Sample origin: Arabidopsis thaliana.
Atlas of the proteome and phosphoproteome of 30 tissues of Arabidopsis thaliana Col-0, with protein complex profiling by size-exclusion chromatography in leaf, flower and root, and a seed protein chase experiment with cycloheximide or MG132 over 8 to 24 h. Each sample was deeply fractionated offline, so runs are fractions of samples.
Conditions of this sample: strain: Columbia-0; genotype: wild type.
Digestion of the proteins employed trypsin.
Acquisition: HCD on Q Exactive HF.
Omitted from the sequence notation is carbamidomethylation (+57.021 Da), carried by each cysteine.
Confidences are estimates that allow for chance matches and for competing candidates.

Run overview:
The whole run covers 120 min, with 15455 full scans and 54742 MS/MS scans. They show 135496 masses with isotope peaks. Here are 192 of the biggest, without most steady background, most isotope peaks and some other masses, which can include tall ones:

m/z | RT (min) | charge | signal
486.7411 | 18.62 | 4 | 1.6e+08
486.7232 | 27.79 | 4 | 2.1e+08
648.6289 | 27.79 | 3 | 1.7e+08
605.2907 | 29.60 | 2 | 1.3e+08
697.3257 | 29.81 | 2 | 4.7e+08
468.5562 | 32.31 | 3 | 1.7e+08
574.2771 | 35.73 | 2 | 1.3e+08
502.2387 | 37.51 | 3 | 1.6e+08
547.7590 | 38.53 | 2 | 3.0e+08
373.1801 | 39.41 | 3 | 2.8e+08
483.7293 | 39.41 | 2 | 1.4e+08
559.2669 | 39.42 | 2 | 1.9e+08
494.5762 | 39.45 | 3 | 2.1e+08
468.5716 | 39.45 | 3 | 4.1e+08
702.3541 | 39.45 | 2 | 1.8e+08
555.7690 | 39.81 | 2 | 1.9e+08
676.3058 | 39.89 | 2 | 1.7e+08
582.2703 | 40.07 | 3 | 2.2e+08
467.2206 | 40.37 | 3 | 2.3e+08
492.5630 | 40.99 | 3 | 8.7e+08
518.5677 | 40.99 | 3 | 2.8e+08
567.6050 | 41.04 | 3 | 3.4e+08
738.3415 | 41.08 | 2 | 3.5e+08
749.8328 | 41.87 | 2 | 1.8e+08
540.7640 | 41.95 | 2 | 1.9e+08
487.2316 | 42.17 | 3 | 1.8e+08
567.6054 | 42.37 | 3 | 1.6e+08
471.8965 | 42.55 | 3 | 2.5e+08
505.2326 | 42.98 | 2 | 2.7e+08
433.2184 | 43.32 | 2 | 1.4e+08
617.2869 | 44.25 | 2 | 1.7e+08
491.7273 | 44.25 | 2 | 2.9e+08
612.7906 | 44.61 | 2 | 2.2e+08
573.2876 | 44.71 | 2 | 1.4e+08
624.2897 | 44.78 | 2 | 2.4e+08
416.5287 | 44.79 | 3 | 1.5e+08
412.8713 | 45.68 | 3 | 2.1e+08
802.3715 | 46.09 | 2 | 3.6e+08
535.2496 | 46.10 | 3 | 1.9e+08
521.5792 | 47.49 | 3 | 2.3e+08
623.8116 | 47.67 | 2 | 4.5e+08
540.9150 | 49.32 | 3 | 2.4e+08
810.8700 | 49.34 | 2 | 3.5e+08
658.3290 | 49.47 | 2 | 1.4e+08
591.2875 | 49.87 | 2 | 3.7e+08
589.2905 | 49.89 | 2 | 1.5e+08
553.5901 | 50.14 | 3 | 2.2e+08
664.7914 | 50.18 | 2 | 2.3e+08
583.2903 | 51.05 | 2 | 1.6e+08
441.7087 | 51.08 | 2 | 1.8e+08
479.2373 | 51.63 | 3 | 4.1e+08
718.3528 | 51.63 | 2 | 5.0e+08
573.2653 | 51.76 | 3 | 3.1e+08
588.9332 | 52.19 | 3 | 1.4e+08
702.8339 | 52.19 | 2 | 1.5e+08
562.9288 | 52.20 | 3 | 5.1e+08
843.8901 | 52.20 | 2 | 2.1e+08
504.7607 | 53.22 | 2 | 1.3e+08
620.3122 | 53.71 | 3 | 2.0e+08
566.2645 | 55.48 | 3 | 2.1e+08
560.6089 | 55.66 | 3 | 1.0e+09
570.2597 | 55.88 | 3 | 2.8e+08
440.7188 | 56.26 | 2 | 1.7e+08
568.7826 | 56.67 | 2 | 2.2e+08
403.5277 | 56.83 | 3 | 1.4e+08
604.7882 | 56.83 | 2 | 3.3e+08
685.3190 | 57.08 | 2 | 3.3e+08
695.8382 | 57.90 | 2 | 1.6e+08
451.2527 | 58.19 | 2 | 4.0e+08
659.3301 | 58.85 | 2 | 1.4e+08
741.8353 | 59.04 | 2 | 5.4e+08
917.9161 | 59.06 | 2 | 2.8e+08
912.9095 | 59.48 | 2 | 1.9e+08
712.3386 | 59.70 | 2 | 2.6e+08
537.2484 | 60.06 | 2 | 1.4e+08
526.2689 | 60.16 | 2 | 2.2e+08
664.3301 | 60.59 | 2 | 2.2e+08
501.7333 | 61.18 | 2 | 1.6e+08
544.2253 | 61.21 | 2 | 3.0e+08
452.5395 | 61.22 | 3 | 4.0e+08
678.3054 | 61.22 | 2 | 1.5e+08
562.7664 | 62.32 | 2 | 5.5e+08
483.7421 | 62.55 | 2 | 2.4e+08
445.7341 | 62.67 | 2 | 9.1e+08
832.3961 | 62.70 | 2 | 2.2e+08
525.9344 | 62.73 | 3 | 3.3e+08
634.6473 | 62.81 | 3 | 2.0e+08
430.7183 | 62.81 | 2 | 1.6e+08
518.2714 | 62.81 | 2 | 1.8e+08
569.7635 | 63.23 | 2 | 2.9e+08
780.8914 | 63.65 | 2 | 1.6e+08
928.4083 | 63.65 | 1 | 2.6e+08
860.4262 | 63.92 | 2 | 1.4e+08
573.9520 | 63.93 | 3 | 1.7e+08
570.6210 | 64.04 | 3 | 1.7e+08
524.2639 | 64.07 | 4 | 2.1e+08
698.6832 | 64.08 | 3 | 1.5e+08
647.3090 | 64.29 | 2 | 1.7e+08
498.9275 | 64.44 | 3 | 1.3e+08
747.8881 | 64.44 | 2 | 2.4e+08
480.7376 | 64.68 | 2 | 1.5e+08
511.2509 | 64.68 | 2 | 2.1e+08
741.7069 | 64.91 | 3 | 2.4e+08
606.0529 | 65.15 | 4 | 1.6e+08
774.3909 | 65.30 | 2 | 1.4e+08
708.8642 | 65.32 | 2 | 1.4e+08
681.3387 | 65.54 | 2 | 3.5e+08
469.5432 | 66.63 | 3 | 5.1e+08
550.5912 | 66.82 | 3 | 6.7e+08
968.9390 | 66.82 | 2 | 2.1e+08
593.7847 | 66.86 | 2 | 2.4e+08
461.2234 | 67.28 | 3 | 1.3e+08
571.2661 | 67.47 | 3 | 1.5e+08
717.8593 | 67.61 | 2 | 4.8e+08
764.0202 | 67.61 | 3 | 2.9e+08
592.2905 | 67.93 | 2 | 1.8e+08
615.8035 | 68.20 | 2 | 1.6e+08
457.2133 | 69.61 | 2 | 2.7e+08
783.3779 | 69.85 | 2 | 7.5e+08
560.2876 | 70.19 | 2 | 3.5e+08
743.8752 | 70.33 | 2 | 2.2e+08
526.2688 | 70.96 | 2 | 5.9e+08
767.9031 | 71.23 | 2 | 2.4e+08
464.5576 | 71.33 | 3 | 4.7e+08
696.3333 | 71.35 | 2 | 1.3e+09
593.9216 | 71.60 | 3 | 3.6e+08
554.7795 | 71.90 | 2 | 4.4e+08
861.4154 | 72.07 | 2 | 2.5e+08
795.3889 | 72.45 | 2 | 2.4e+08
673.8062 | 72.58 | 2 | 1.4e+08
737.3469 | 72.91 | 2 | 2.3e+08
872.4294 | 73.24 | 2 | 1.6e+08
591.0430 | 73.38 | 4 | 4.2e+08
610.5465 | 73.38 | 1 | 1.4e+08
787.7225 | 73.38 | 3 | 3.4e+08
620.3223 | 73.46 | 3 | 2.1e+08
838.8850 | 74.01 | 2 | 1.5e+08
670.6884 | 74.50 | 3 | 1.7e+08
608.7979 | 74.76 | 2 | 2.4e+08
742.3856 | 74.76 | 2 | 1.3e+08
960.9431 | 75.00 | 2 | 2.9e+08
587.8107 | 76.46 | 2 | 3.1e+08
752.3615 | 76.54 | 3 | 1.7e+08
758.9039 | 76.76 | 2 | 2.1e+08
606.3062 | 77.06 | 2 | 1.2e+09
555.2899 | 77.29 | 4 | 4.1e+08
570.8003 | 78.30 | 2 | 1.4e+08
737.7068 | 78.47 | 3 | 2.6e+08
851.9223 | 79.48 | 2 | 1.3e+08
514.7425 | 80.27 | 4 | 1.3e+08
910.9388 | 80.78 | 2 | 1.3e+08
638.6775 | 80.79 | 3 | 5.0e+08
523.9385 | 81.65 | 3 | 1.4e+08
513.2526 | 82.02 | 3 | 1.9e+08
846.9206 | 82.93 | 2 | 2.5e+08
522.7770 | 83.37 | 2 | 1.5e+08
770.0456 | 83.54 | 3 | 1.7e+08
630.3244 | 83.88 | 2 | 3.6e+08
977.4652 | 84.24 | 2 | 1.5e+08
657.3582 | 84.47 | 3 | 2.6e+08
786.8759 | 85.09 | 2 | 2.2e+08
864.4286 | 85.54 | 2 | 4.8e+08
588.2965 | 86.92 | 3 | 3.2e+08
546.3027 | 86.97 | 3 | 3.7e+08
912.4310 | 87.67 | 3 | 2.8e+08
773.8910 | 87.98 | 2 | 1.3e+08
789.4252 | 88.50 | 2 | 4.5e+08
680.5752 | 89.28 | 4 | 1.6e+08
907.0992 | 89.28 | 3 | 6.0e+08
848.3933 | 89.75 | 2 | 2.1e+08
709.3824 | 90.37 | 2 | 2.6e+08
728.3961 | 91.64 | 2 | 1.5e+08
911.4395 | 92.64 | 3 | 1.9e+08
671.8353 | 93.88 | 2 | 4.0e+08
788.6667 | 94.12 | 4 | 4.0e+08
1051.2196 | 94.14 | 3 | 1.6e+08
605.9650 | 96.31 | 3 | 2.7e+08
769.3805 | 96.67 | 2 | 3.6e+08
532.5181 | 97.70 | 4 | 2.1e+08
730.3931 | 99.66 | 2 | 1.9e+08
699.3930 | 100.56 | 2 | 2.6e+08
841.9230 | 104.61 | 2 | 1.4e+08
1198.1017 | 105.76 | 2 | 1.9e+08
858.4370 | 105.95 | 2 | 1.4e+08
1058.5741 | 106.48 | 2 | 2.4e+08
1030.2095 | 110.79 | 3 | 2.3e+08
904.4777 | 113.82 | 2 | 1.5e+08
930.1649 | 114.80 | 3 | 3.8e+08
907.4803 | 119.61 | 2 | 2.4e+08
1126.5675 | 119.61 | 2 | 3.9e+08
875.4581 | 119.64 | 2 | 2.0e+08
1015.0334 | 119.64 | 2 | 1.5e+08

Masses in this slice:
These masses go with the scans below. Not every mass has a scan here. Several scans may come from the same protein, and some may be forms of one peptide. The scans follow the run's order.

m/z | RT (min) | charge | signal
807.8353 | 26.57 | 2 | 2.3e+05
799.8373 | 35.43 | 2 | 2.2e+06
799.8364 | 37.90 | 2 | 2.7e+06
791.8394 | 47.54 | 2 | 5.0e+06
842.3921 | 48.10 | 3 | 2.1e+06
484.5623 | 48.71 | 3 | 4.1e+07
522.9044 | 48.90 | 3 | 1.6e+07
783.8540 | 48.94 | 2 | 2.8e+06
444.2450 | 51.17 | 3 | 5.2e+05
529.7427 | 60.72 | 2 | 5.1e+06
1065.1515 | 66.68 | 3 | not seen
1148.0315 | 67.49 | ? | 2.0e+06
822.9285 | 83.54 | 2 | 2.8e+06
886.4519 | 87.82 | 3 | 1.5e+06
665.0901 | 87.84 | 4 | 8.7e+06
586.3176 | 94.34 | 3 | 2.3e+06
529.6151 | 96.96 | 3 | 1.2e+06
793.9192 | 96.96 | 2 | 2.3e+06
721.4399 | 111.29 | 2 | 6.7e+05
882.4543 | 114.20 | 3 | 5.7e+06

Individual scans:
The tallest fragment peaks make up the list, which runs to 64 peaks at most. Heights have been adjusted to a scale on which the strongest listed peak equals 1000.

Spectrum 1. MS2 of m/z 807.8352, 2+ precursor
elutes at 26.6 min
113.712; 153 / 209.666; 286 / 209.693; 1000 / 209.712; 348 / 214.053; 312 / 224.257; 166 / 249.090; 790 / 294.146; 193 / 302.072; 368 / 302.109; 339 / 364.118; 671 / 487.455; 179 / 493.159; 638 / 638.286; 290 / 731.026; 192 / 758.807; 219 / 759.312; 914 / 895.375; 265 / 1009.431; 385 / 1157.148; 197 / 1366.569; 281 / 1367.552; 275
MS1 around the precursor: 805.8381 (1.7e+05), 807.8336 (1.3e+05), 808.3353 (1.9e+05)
Labelled peaks: 294.146: y2 | 638.286: y5 | 895.375: y7 | 1009.431: y8 | 1366.569: y11 | 249.090: b2 | 364.118: b3 | 493.159: b4
Plausible peptides:
1. TM(ox)DEINEQTENM(ox)K [99%]
Protein: Vacuolar protein sorting-associated protein 32 homolog 1 (VPS32.1, O82197) (or a close relative)

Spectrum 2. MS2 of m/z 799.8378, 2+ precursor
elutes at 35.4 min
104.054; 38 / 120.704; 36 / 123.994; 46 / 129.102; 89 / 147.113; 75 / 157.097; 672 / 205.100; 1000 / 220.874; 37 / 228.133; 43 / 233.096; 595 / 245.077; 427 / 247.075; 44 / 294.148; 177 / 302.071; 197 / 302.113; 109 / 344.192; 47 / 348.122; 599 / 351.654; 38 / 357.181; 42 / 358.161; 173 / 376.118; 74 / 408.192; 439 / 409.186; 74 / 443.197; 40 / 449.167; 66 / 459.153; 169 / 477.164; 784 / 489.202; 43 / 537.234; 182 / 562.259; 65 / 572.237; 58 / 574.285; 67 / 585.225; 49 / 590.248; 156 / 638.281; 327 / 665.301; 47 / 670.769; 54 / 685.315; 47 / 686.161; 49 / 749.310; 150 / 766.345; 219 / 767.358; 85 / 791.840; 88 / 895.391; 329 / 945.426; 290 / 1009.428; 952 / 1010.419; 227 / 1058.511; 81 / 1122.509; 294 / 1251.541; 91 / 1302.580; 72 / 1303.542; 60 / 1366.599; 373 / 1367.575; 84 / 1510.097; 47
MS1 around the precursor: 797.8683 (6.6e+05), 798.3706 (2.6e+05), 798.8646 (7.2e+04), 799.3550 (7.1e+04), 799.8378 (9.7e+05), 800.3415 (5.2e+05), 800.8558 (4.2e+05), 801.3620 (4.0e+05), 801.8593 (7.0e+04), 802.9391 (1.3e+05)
Compared with scan 1, this peptide measures about 15.99 Da lighter. Recurring here: that scan's y2, y5, y7 and y8. Moved by the same mass: that scan's b2 to 233.096, b3 to 348.122, b4 to 477.164.
Labelled peaks: 147.113: y1 | 294.148: y2 | 408.192: y3 | 537.234: y4 | 638.281: y5 | 766.345: y6 | 895.391: y7 | 1009.428: y8 | 1122.509: y9 | 1251.541: y10 | 749.310: y12 2+ | 233.096: b2 | 348.122: b3 | 477.164: b4 | 590.248: b5 | 129.102: y1-H2O | 344.192: y3-CH4SO | 574.285: y5-CH4SO | 945.426: y8-CH4SO | 1058.511: y9-CH4SO | 1302.580: y11-CH4SO | 459.153: b4-H2O | 572.237: b5-H2O | 205.100: a2 | 449.167: a4 | 228.133: internal-IN | 245.077: internal-DE | 247.075: internal-MD | 358.161: internal-DEI | 376.118: internal-MDE | 489.202: internal-MDEI | 104.054: immonium M
Plausible peptides:
1. TMDEINEQTENM(ox)K [99%]
Protein: Vacuolar protein sorting-associated protein 32 homolog 1 (VPS32.1, O82197) (or a close relative)

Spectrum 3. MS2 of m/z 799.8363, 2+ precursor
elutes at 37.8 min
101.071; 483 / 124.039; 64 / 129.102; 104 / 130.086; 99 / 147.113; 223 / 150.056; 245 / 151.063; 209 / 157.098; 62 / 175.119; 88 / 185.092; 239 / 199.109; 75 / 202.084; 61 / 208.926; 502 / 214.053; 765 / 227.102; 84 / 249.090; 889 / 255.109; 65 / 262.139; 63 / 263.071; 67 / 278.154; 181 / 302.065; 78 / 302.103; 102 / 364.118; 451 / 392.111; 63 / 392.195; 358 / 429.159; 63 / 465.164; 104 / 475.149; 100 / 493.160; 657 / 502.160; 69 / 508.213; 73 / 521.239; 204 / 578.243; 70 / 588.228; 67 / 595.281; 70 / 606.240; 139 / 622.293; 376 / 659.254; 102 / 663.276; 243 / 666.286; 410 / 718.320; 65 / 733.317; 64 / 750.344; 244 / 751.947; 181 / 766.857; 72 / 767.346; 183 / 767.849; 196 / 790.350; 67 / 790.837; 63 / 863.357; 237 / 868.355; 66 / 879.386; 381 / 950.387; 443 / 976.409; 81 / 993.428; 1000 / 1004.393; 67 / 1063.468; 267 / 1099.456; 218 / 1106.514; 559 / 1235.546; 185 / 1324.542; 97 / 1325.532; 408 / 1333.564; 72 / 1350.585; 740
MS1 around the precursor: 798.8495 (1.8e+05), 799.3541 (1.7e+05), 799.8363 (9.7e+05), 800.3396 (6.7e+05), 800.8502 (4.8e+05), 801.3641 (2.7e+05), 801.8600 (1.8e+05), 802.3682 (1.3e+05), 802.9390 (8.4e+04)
Compared with scan 1, the neutral mass is about 16.00 Da lighter. Shared peaks include that scan's b2, b3 and b4. Shifted by that mass: that scan's y2 to 278.154, y5 to 622.293, y7 to 879.386, y8 to 993.428, y11 to 1350.585.
Labelled peaks: 147.113: y1 | 278.154: y2 | 392.195: y3 | 521.239: y4 | 622.293: y5 | 750.344: y6 | 879.386: y7 | 993.428: y8 | 1106.514: y9 | 1235.546: y10 | 1350.585: y11 | 249.090: b2 | 364.118: b3 | 493.160: b4 | 606.240: b5 | 129.102: y1-H2O | 130.086: y1-NH3 | 733.317: y6-NH3 | 976.409: y8-NH3 | 1333.564: y11-NH3 | 185.092: b2-CH4SO | 429.159: b4-CH4SO | 475.149: b4-H2O | 588.228: b5-H2O | 465.164: a4 | 790.837: prec-H2O 2+ | 263.071: internal-M(ox)D | 392.111: internal-M(ox)DE | 101.071: immonium Q
Plausible peptides:
1. TM(ox)DEINEQTENMK [99%]
Protein: Vacuolar protein sorting-associated protein 32 homolog 1 (VPS32.1, O82197) (or a close relative)

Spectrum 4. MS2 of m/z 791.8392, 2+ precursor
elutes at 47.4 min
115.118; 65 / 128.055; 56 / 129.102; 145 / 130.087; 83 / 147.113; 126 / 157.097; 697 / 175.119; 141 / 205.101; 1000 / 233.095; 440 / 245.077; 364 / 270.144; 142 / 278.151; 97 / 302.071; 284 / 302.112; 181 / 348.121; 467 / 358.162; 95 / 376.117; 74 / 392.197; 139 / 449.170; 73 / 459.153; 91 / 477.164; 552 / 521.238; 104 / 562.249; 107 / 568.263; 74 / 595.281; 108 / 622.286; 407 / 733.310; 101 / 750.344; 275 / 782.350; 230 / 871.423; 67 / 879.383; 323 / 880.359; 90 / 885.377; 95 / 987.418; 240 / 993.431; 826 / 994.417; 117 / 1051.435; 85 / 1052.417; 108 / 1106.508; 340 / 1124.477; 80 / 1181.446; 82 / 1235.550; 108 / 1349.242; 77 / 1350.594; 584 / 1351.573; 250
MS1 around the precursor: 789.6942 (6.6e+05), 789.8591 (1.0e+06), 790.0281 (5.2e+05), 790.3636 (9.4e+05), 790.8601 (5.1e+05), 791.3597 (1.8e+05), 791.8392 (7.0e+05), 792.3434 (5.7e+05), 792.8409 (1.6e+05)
Compared with scan 3, this peptide measures about 15.99 Da lighter. The peaks in common include scan 3's y4, y5, y6, y7, y8, y9, y10 and y11. Moved by the same mass: that scan's b2 to 233.095, b3 to 348.121, b4 to 477.164.
Labelled peaks: 147.113: y1 | 278.151: y2 | 392.197: y3 | 521.238: y4 | 622.286: y5 | 750.344: y6 | 879.383: y7 | 993.431: y8 | 1106.508: y9 | 1235.550: y10 | 1350.594: y11 | 233.095: b2 | 348.121: b3 | 477.164: b4 | 129.102: y1-H2O | 130.087: y1-NH3 | 733.310: y6-NH3 | 459.153: b4-H2O | 205.101: a2 | 449.170: a4 | 245.077: internal-DE | 358.162: internal-DEI | 376.117: internal-MDE
Plausible peptides:
1. TMDEINEQTENMK [99%]
Protein: Vacuolar protein sorting-associated protein 32 homolog 1 (VPS32.1, O82197) (or a close relative)

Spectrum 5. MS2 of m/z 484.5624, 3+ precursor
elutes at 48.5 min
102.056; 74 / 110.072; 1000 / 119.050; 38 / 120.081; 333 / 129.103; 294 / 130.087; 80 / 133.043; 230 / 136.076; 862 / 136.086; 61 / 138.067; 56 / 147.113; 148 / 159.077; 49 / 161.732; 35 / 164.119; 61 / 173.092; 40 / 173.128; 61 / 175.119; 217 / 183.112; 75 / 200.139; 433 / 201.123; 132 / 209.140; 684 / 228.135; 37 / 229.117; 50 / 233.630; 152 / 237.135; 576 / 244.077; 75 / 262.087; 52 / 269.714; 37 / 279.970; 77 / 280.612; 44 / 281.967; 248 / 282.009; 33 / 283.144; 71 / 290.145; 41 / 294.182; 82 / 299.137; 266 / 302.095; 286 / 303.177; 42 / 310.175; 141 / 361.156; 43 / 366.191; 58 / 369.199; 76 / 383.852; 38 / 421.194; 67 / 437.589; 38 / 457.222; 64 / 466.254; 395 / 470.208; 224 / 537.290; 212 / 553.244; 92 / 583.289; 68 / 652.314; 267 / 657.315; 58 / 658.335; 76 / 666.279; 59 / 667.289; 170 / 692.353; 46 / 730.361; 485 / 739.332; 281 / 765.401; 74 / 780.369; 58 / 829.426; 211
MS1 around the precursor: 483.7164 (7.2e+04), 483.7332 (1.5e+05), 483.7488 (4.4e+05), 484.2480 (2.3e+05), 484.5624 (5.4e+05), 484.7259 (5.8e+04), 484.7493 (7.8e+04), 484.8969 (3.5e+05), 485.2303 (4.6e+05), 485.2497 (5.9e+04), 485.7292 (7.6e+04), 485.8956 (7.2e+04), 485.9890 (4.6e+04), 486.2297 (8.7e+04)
Labelled peaks: 175.119: y1 | 369.199: y3 | 466.254: y4 | 233.630: y4 2+ | 537.290: y5 | 652.314: y6 | 765.401: y7 | 299.137: a2 | 361.156: internal-CTV | 110.072: immonium H | 133.043: immonium C(cam) | 136.076: immonium Y
Plausible peptides:
1. YYCTVIDAPGHR [99%]
Protein: Elongation factor 1-alpha 1 (A1, P0DH99)

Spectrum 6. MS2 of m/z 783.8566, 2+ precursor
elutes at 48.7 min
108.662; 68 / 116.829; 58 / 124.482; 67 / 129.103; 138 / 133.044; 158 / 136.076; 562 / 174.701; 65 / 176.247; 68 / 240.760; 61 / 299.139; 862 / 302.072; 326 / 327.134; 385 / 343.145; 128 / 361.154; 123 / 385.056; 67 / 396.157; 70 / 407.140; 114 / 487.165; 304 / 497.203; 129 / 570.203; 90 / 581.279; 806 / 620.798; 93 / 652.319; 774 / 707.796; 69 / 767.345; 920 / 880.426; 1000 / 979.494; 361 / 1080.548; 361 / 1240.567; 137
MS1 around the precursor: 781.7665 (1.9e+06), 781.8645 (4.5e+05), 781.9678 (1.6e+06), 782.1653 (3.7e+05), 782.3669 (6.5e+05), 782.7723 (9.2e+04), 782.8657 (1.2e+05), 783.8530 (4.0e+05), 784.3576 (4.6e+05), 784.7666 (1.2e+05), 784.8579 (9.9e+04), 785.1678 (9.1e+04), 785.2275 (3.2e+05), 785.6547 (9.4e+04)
Compared with scan 5, the neutral mass is about 115.03 Da heavier. Shifted by that mass: that scan's y4 to 581.279 (y5 here), y5 to 652.319 (y6 here), y6 to 767.345 (y7 here), y7 to 880.426 (y8 here).
Labelled peaks: 581.279: y5 | 652.319: y6 | 767.345: y7 | 880.426: y8 | 979.494: y9 | 1080.548: y10 | 1240.567: y11 | 620.798: y11 2+ | 327.134: b2 | 487.165: b3 | 570.203: b4-H2O | 299.139: a2 | 343.145: internal-CTV-H2O | 361.154: internal-CTV | 133.044: immonium C(cam) | 136.076: immonium Y
Plausible peptides:
1. YYCTVIDAPGHRD [99%]
Protein: Elongation factor 1-alpha 1 (A1, P0DH99)

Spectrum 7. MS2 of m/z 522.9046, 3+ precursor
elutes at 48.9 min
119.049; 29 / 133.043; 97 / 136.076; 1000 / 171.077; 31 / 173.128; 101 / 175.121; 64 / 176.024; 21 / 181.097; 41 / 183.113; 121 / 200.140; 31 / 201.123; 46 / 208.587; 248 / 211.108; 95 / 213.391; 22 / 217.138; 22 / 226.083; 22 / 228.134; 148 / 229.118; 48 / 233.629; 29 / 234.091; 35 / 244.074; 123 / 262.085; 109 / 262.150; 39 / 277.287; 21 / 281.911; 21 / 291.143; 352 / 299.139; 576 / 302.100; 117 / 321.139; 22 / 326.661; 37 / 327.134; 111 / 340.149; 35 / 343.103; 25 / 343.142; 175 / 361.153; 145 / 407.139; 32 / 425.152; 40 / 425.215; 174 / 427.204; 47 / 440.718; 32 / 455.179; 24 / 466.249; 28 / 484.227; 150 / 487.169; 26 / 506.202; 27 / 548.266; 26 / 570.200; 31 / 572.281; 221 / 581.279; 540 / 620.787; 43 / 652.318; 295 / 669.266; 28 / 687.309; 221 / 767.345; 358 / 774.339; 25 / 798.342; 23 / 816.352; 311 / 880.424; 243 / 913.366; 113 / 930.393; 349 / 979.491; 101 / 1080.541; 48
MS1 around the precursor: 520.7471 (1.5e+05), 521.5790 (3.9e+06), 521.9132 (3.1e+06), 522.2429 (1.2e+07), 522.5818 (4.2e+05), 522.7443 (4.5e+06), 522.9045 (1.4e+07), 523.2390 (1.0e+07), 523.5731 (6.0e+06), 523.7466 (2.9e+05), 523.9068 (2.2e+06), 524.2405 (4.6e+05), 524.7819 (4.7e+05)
The same neutral mass as scan 6, in a different charge state and at about the same time. The peaks in common include that scan's b3, y5, y6, y7, y8, y9, y10 and y11 2+.
Labelled peaks: 427.204: y3 | 484.227: y4 | 581.279: y5 | 291.143: y5 2+ | 652.318: y6 | 326.661: y6 2+ | 767.345: y7 | 880.424: y8 | 440.718: y8 2+ | 979.491: y9 | 1080.541: y10 | 620.787: y11 2+ | 327.134: b2 | 487.169: b3 | 570.200: b4-H2O | 669.266: b5-H2O | 299.139: a2 | 173.128: internal-TV-CO | 183.113: internal-TV-H2O | 201.123: internal-TV | 229.118: internal-ID | 234.091: internal-CT-CO | 244.074: internal-CT-H2O | 262.085: internal-CT | 343.142: internal-CTV-H2O | 361.153: internal-CTV | 407.139: internal-YCT-H2O | 425.152: internal-YCT | 133.043: immonium C(cam) | 136.076: immonium Y
Plausible peptides:
1. YYCTVIDAPGHRD [99%]
Protein: Elongation factor 1-alpha 1 (A1, P0DH99)

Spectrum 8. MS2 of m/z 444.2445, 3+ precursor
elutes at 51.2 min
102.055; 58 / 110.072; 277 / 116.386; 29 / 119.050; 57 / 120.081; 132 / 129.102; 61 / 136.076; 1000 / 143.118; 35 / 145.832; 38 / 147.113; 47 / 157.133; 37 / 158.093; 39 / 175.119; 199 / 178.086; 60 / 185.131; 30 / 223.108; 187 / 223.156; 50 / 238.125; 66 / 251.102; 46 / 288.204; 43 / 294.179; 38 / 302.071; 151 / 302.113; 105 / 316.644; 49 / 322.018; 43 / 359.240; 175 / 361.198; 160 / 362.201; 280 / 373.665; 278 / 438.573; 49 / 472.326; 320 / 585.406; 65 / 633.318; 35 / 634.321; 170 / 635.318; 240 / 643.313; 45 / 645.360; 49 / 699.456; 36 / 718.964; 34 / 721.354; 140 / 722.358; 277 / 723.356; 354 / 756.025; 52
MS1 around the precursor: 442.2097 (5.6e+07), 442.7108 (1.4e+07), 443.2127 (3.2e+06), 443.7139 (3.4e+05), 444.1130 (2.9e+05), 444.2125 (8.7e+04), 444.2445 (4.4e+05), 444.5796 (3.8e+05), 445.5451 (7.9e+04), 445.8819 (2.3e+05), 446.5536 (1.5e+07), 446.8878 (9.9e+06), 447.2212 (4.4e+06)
Labelled peaks: 175.119: y1 | 288.204: y2 | 359.240: y3 | 472.326: y4 | 585.406: y5 | 699.456: y6 | 316.644: b5 2+ | 373.665: b6 2+ | 158.093: y1-NH3 | 223.156: a2 | 438.573: prec-NH3 3+ | 102.055: immonium E | 110.072: immonium H
Plausible peptides:
1. HLDHENIIAIR [99%]
Protein: Mitogen-activated protein kinase 3 (MPK3, Q39023)

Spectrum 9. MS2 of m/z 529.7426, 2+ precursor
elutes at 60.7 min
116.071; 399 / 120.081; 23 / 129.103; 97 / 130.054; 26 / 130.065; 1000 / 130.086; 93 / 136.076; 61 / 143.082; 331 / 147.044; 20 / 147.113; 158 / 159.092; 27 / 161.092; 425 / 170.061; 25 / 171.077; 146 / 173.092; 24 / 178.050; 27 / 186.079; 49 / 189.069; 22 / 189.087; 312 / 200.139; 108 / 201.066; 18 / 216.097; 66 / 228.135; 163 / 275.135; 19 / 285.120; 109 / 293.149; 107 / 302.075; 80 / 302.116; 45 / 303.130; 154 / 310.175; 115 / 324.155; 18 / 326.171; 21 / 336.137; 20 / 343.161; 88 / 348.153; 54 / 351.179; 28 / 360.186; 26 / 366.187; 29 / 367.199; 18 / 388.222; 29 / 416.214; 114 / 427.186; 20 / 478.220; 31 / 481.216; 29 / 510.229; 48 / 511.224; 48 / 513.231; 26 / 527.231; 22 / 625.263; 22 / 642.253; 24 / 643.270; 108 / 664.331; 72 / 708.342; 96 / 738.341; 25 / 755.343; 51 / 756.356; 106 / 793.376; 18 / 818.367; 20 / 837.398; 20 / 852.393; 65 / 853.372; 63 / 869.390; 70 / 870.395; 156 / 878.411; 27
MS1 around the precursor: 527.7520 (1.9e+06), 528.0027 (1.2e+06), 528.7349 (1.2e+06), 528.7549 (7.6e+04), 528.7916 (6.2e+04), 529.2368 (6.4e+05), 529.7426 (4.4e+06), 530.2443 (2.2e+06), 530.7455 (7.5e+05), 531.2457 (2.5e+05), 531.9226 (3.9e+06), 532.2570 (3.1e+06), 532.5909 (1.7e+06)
Labelled peaks: 147.113: y1 | 310.175: y2 | 643.270: y4 | 756.356: y5 | 870.395: y6 | 189.087: b2 | 303.130: b3 | 416.214: b4 | 129.103: y1-H2O | 130.086: y1-NH3 | 293.149: y2-NH3 | 511.224: y3-NH3 | 625.263: y4-H2O | 738.341: y5-H2O | 852.393: y6-H2O | 853.372: y6-NH3 | 427.186: y6-NH3 2+ | 171.077: b2-H2O | 285.120: b3-H2O | 513.231: b5-H2O | 161.092: a2 | 275.135: a3 | 388.222: a4 | 200.139: internal-NL-CO | 216.097: internal-TN | 228.135: internal-NL | 343.161: internal-NLD | 136.076: immonium Y | 159.092: immonium W
Plausible peptides:
1. STNLDW(diox)YK [90%]
Protein: Elongation factor 1-alpha 1 (A1, P0DH99)

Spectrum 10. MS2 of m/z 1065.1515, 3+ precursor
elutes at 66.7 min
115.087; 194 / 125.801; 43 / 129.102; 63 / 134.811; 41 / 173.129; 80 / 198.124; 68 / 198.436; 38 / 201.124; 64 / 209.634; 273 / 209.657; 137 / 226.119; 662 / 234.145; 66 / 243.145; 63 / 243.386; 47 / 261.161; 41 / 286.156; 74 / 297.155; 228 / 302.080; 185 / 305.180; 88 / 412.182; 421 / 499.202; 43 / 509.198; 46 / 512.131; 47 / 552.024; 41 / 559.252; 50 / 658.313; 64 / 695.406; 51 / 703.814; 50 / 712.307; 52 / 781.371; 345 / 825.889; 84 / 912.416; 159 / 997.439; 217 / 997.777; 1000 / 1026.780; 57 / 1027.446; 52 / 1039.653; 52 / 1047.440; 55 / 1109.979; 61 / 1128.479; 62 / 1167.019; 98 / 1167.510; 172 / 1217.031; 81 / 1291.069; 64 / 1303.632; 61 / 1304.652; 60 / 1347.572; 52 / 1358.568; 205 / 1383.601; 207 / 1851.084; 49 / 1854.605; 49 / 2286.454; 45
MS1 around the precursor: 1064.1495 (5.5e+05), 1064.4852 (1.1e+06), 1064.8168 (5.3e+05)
Labelled peaks: no assignments
Plausible peptides: unassigned

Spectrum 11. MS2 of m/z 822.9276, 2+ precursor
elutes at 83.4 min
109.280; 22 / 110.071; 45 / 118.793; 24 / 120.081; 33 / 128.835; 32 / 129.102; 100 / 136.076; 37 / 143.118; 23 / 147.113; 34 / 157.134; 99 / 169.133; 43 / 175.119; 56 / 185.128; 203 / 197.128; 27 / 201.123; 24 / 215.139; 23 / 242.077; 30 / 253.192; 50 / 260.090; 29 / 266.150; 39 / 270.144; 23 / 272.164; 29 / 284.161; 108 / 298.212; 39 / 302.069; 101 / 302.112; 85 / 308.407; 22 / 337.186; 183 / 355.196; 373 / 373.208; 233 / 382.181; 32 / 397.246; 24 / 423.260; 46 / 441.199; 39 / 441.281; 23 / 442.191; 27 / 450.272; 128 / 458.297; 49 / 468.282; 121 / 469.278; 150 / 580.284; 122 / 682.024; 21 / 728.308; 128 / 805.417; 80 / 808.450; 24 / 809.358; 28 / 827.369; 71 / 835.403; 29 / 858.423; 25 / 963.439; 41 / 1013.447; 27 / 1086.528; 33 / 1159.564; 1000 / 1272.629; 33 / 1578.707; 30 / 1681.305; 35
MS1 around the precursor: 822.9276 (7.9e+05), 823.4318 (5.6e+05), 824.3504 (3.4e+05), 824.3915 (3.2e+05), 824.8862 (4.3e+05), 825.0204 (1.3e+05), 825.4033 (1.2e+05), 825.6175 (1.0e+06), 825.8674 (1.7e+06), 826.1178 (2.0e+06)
Labelled peaks: 147.113: y1 | 963.439: y8 | 1159.564: y10 | 580.284: y10 2+ | 1272.629: y11 | 185.128: b2 | 272.164: b3 | 373.208: b4 | 129.102: y1-H2O | 355.196: b4-H2O | 468.282: b5-H2O | 157.134: a2 | 169.133: internal-PV-CO | 197.128: internal-PV | 201.123: internal-LS | 215.139: internal-TL | 441.199: internal-PVED
Plausible peptides:
1. ALSTLPVEDSAEVWK [90%]
Protein: Cleavage stimulation factor subunit 77 (CSTF77, Q8GUP1)

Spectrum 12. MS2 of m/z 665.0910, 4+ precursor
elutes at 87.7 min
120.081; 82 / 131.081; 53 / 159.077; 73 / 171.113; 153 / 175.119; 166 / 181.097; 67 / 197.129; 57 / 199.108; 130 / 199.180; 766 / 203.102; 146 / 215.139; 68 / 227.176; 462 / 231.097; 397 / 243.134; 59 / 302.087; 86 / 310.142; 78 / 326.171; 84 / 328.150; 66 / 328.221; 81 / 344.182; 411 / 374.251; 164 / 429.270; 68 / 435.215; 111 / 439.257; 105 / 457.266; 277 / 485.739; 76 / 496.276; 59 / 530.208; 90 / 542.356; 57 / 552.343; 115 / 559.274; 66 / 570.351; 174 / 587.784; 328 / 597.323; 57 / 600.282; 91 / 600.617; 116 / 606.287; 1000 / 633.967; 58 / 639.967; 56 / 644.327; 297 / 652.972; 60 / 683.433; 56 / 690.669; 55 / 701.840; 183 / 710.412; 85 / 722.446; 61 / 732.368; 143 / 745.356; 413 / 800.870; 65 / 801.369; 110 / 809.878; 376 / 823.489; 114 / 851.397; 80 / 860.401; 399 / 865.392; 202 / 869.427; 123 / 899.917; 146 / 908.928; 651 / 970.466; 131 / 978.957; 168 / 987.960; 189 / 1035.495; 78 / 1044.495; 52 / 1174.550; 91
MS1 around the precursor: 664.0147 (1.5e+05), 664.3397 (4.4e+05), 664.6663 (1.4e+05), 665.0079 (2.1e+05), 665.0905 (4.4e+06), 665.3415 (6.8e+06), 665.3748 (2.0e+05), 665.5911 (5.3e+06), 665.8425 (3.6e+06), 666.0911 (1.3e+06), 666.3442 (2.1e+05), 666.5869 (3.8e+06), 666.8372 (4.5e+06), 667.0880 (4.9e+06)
Labelled peaks: 175.119: y1 | 374.251: y3 | 732.368: y6 | 869.427: y7 | 435.215: y7 2+ | 970.466: y8 | 485.739: y8 2+ | 559.274: y9 2+ | 1174.550: y10 | 587.784: y10 2+ | 644.327: y11 2+ | 701.840: y12 2+ | 745.356: y13 2+ | 809.878: y14 2+ | 860.401: y15 2+ | 908.928: y16 2+ | 606.287: y16 3+ | 639.967: y17 3+ | 987.960: y18 2+ | 1044.495: y19 2+ | 227.176: b2 | 328.221: b3 | 457.266: b4 | 570.351: b5 | 683.433: b6 | 800.870: y14-H2O 2+ | 801.369: y14-NH3 2+ | 899.917: y16-H2O 2+ | 978.957: y18-H2O 2+ | 1035.495: y19-H2O 2+ | 439.257: b4-H2O | 552.343: b5-H2O | 722.446: b7-H2O | 823.489: b8-H2O | 199.180: a2 | 429.270: a4 | 542.356: a5 | 131.081: internal-GT-CO | 159.077: internal-GT | 171.113: internal-LG | 181.097: internal-TP-H2O | 197.129: internal-LT-H2O | 199.108: internal-TP | 203.102: internal-TE-CO | 215.139: internal-LT | 231.097: internal-TE | 243.134: internal-EL | 310.142: internal-PTE-H2O | 326.171: internal-LTE-H2O | 328.150: internal-PTE | 344.182: internal-LTE | 530.208: internal-PTESD | 120.081: immonium F
Plausible peptides:
1. LLTELLGTPTESDLGFTHNEDAKR [99%]
Protein: Mitogen-activated protein kinase 3 (MPK3, Q39023)

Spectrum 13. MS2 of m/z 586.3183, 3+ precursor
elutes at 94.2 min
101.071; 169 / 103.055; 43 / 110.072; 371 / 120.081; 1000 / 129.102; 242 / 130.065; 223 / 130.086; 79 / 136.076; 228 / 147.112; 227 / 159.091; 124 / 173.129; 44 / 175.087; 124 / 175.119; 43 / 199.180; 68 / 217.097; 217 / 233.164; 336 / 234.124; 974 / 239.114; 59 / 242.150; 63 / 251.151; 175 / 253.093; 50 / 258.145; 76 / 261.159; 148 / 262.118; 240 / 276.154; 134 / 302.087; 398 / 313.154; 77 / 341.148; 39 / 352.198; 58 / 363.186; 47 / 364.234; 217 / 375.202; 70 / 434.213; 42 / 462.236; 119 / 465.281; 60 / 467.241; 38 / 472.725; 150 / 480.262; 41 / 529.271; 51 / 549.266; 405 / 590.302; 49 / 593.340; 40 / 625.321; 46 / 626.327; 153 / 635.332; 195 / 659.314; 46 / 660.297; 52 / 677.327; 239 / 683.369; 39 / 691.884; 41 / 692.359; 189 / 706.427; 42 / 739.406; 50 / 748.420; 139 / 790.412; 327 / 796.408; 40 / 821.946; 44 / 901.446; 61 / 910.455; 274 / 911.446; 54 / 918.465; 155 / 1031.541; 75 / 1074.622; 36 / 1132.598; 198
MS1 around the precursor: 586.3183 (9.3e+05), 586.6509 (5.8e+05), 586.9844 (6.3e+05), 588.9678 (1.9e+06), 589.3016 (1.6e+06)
Labelled peaks: 147.112: y1 | 276.154: y2 | 462.236: y3 | 549.266: y4 | 677.327: y5 | 790.412: y6 | 918.465: y7 | 1031.541: y8 | 1132.598: y9 | 635.332: y10 2+ | 691.884: y11 2+ | 748.420: y12 2+ | 821.946: y13 2+ | 262.118: b2 | 375.202: b3 | 129.102: y1-H2O | 130.086: y1-NH3 | 258.145: y2-H2O | 659.314: y5-H2O | 660.297: y5-NH3 | 901.446: y7-NH3 | 626.327: y10-H2O 2+ | 683.369: y11-NH3 2+ | 739.406: y12-H2O 2+ | 234.124: a2 | 233.164: internal-FL-CO | 239.114: internal-HT | 242.150: internal-LQ | 251.151: internal-LH | 261.159: internal-FL | 352.198: internal-LHT | 364.234: internal-LLH | 465.281: internal-LLHT | 101.071: immonium Q | 110.072: immonium H | 120.081: immonium F | 159.091: immonium W
Plausible peptides:
1. NFLLHTLQLQSWEK [99%]
Protein: Alkaline/neutral invertase A, mitochondrial (INVA, Q9FXA8) (or a close relative)

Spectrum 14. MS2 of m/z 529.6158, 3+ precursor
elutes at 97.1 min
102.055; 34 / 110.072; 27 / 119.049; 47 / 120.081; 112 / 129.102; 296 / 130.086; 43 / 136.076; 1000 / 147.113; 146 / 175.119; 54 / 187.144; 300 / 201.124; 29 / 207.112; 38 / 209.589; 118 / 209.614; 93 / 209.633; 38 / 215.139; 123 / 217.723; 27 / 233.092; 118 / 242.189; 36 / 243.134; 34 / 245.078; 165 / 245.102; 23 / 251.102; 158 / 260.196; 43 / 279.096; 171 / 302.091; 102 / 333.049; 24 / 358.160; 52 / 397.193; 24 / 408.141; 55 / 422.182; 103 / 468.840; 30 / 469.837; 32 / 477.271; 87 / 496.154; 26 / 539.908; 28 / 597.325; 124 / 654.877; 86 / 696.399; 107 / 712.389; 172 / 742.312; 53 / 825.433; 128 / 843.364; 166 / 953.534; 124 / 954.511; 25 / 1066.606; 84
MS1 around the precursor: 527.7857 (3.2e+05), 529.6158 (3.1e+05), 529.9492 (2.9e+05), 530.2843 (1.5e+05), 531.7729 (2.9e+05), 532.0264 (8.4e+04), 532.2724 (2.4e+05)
Labelled peaks: 147.113: y1 | 260.196: y2 | 597.325: y5 | 696.399: y6 | 825.433: y7 | 953.534: y8 | 477.271: y8 2+ | 1066.606: y9 | 654.877: y11 2+ | 712.389: y12 2+ | 279.096: b2 | 408.141: b3 | 129.102: y1-H2O | 130.086: y1-NH3 | 242.189: y2-H2O | 251.102: a2 | 215.139: internal-EI-CO | 243.134: internal-EI | 245.078: internal-DE | 358.160: internal-DEI | 102.055: immonium E | 136.076: immonium Y
Plausible peptides:
1. YDEIIKEVSSYLK [99%]
Protein: Elongation factor 1-alpha 1 (A1, P0DH99)

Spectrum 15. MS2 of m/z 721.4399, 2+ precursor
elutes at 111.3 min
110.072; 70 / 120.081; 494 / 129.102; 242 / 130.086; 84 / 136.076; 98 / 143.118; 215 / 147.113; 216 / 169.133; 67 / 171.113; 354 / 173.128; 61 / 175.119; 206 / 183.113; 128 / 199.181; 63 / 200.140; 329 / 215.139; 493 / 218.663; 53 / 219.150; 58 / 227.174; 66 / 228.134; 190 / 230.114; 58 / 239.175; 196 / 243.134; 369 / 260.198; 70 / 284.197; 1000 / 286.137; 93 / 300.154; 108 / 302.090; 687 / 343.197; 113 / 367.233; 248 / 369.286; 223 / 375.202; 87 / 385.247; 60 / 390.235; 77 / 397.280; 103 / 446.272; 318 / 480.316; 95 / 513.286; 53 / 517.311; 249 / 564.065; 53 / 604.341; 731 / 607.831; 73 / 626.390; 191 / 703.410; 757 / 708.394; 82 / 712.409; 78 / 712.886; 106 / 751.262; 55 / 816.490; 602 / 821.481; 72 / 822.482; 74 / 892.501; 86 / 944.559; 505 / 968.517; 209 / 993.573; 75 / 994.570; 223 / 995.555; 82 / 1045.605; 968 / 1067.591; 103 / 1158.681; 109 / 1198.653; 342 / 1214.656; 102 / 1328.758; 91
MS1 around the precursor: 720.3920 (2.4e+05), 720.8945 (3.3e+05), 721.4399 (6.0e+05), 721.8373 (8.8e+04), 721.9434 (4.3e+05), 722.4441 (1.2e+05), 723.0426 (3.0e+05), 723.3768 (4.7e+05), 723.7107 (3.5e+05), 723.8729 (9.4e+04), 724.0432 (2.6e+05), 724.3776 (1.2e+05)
Labelled peaks: 175.119: y1 | 446.272: y4 | 517.311: y5 | 604.341: y6 | 703.410: y7 | 816.490: y8 | 944.559: y9 | 1045.605: y10 | 1158.681: y11 | 171.113: b2 | 284.197: b3 | 397.280: b4 | 626.390: b6 | 480.316: b5-H2O | 143.118: a2 | 369.286: a4 | 199.181: internal-LL-CO | 215.139: internal-LT | 227.174: internal-LL | 230.114: internal-TQ | 343.197: internal-LTQ | 385.247: internal-GLLT
Plausible peptides:
1. IGLLTQLVSAGLTR [99%]
Protein: Aspartic proteinase Asp1 (At1g44130, A0A654EL64)

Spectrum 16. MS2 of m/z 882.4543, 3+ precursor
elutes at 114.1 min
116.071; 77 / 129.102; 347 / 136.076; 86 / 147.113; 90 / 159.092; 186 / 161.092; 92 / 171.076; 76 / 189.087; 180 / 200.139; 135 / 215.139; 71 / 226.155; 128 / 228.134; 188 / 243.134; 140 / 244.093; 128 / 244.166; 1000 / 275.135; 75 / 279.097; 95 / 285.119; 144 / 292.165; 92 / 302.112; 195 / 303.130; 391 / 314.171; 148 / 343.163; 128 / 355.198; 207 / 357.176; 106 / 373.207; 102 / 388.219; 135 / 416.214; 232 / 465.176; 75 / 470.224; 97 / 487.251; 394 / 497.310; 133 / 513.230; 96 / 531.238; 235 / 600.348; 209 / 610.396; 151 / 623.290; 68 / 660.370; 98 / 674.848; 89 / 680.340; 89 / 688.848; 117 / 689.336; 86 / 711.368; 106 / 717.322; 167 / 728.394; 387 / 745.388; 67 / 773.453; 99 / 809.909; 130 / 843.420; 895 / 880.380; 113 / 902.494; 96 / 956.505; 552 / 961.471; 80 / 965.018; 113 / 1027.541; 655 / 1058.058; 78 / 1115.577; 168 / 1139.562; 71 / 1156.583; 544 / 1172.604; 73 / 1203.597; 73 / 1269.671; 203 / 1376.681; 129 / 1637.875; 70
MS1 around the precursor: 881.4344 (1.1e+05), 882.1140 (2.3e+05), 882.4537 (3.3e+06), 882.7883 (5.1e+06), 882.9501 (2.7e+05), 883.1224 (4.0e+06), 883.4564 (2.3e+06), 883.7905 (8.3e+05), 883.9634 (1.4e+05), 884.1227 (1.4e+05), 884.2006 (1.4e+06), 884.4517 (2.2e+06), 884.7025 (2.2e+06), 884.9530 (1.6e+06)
Compared with scan 9, the neutral mass is about 1586.87 Da heavier. Shared peaks include that scan's b2, b3, b4 and y1.
Labelled peaks: 147.113: y1 | 244.166: y2 | 373.207: y3 | 487.251: y4 | 728.394: y6 | 843.420: y7 | 956.505: y8 | 1027.541: y9 | 1156.583: y10 | 1269.671: y11 | 1637.875: y15 | 965.018: y17 2+ | 1058.058: y18 2+ | 1115.577: y19 2+ | 189.087: b2 | 303.130: b3 | 416.214: b4 | 531.238: b5 | 717.322: b6 | 880.380: b7 | 1376.681: b12 | 688.848: b12 2+ | 745.388: b13 2+ | 809.909: b14 2+ | 129.102: y1-H2O | 226.155: y2-H2O | 355.198: y3-H2O | 470.224: y4-NH3 | 711.368: y6-NH3 | 1139.562: y10-NH3 | 171.076: b2-H2O | 285.119: b3-H2O | 513.230: b5-H2O | 161.092: a2 | 275.135: a3 | 388.219: a4 | 200.139: internal-NL-CO | 215.139: internal-TL | 228.134: internal-NL | 243.134: internal-LE | 244.093: internal-DQ | 292.165: internal-YK | 302.112: internal-DW | 314.171: internal-LEA | 343.163: internal-NLD | 357.176: internal-LDQ | 465.176: internal-DWY | 136.076: immonium Y | 159.092: immonium W
Plausible peptides:
1. STNLDWYKGPTLLEALDQINEPK [99%]
Protein: Elongation factor 1-alpha 1 (A1, P0DH99)

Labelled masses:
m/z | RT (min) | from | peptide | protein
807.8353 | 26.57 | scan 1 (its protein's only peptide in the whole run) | TM(ox)DEINEQTENM(ox)K | VPS32.1 (or a close relative) (rests on one peptide)
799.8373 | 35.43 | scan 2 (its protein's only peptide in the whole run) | TMDEINEQTENM(ox)K | VPS32.1 (or a close relative) (rests on one peptide)
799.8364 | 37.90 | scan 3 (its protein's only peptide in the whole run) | TM(ox)DEINEQTENMK | VPS32.1 (or a close relative) (rests on one peptide)
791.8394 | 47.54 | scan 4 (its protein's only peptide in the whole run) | TMDEINEQTENMK | VPS32.1 (or a close relative) (rests on one peptide)
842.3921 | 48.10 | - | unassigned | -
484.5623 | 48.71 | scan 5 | YYCTVIDAPGHR | A1
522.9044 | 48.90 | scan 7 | YYCTVIDAPGHRD | A1
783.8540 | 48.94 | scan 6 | YYCTVIDAPGHRD | A1
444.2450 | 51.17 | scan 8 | HLDHENIIAIR | MPK3
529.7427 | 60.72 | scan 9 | STNLDW(diox)YK | A1
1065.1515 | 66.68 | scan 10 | unassigned | -
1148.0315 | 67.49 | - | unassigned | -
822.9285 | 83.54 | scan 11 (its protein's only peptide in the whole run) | ALSTLPVEDSAEVWK | CSTF77 (rests on one peptide)
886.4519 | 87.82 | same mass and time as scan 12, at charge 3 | LLTELLGTPTESDLGFTHNEDAKR | MPK3
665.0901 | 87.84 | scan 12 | LLTELLGTPTESDLGFTHNEDAKR | MPK3
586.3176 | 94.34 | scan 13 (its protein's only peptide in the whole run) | NFLLHTLQLQSWEK | INVA (or a close relative) (rests on one peptide)
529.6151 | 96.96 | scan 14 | YDEIIKEVSSYLK | A1
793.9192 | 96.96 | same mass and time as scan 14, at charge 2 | YDEIIKEVSSYLK | A1
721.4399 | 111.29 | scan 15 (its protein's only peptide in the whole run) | IGLLTQLVSAGLTR | Aspartic proteinase Asp1 (A0A654EL64) (rests on one peptide)
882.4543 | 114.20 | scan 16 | STNLDWYKGPTLLEALDQINEPK | A1

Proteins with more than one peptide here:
- Scans 5, 6, 7, 9, 14 and 16: 5 peptides of Elongation factor 1-alpha 1 (A1, P0DH99). These scans cover residues 85-97, 167-179 and 205-227 of its 449 residues.
- Scans 8 and 12: 2 peptides of Mitogen-activated protein kinase 3 (MPK3, Q39023). These scans cover residues 91-101 and 250-273 of its 370 residues.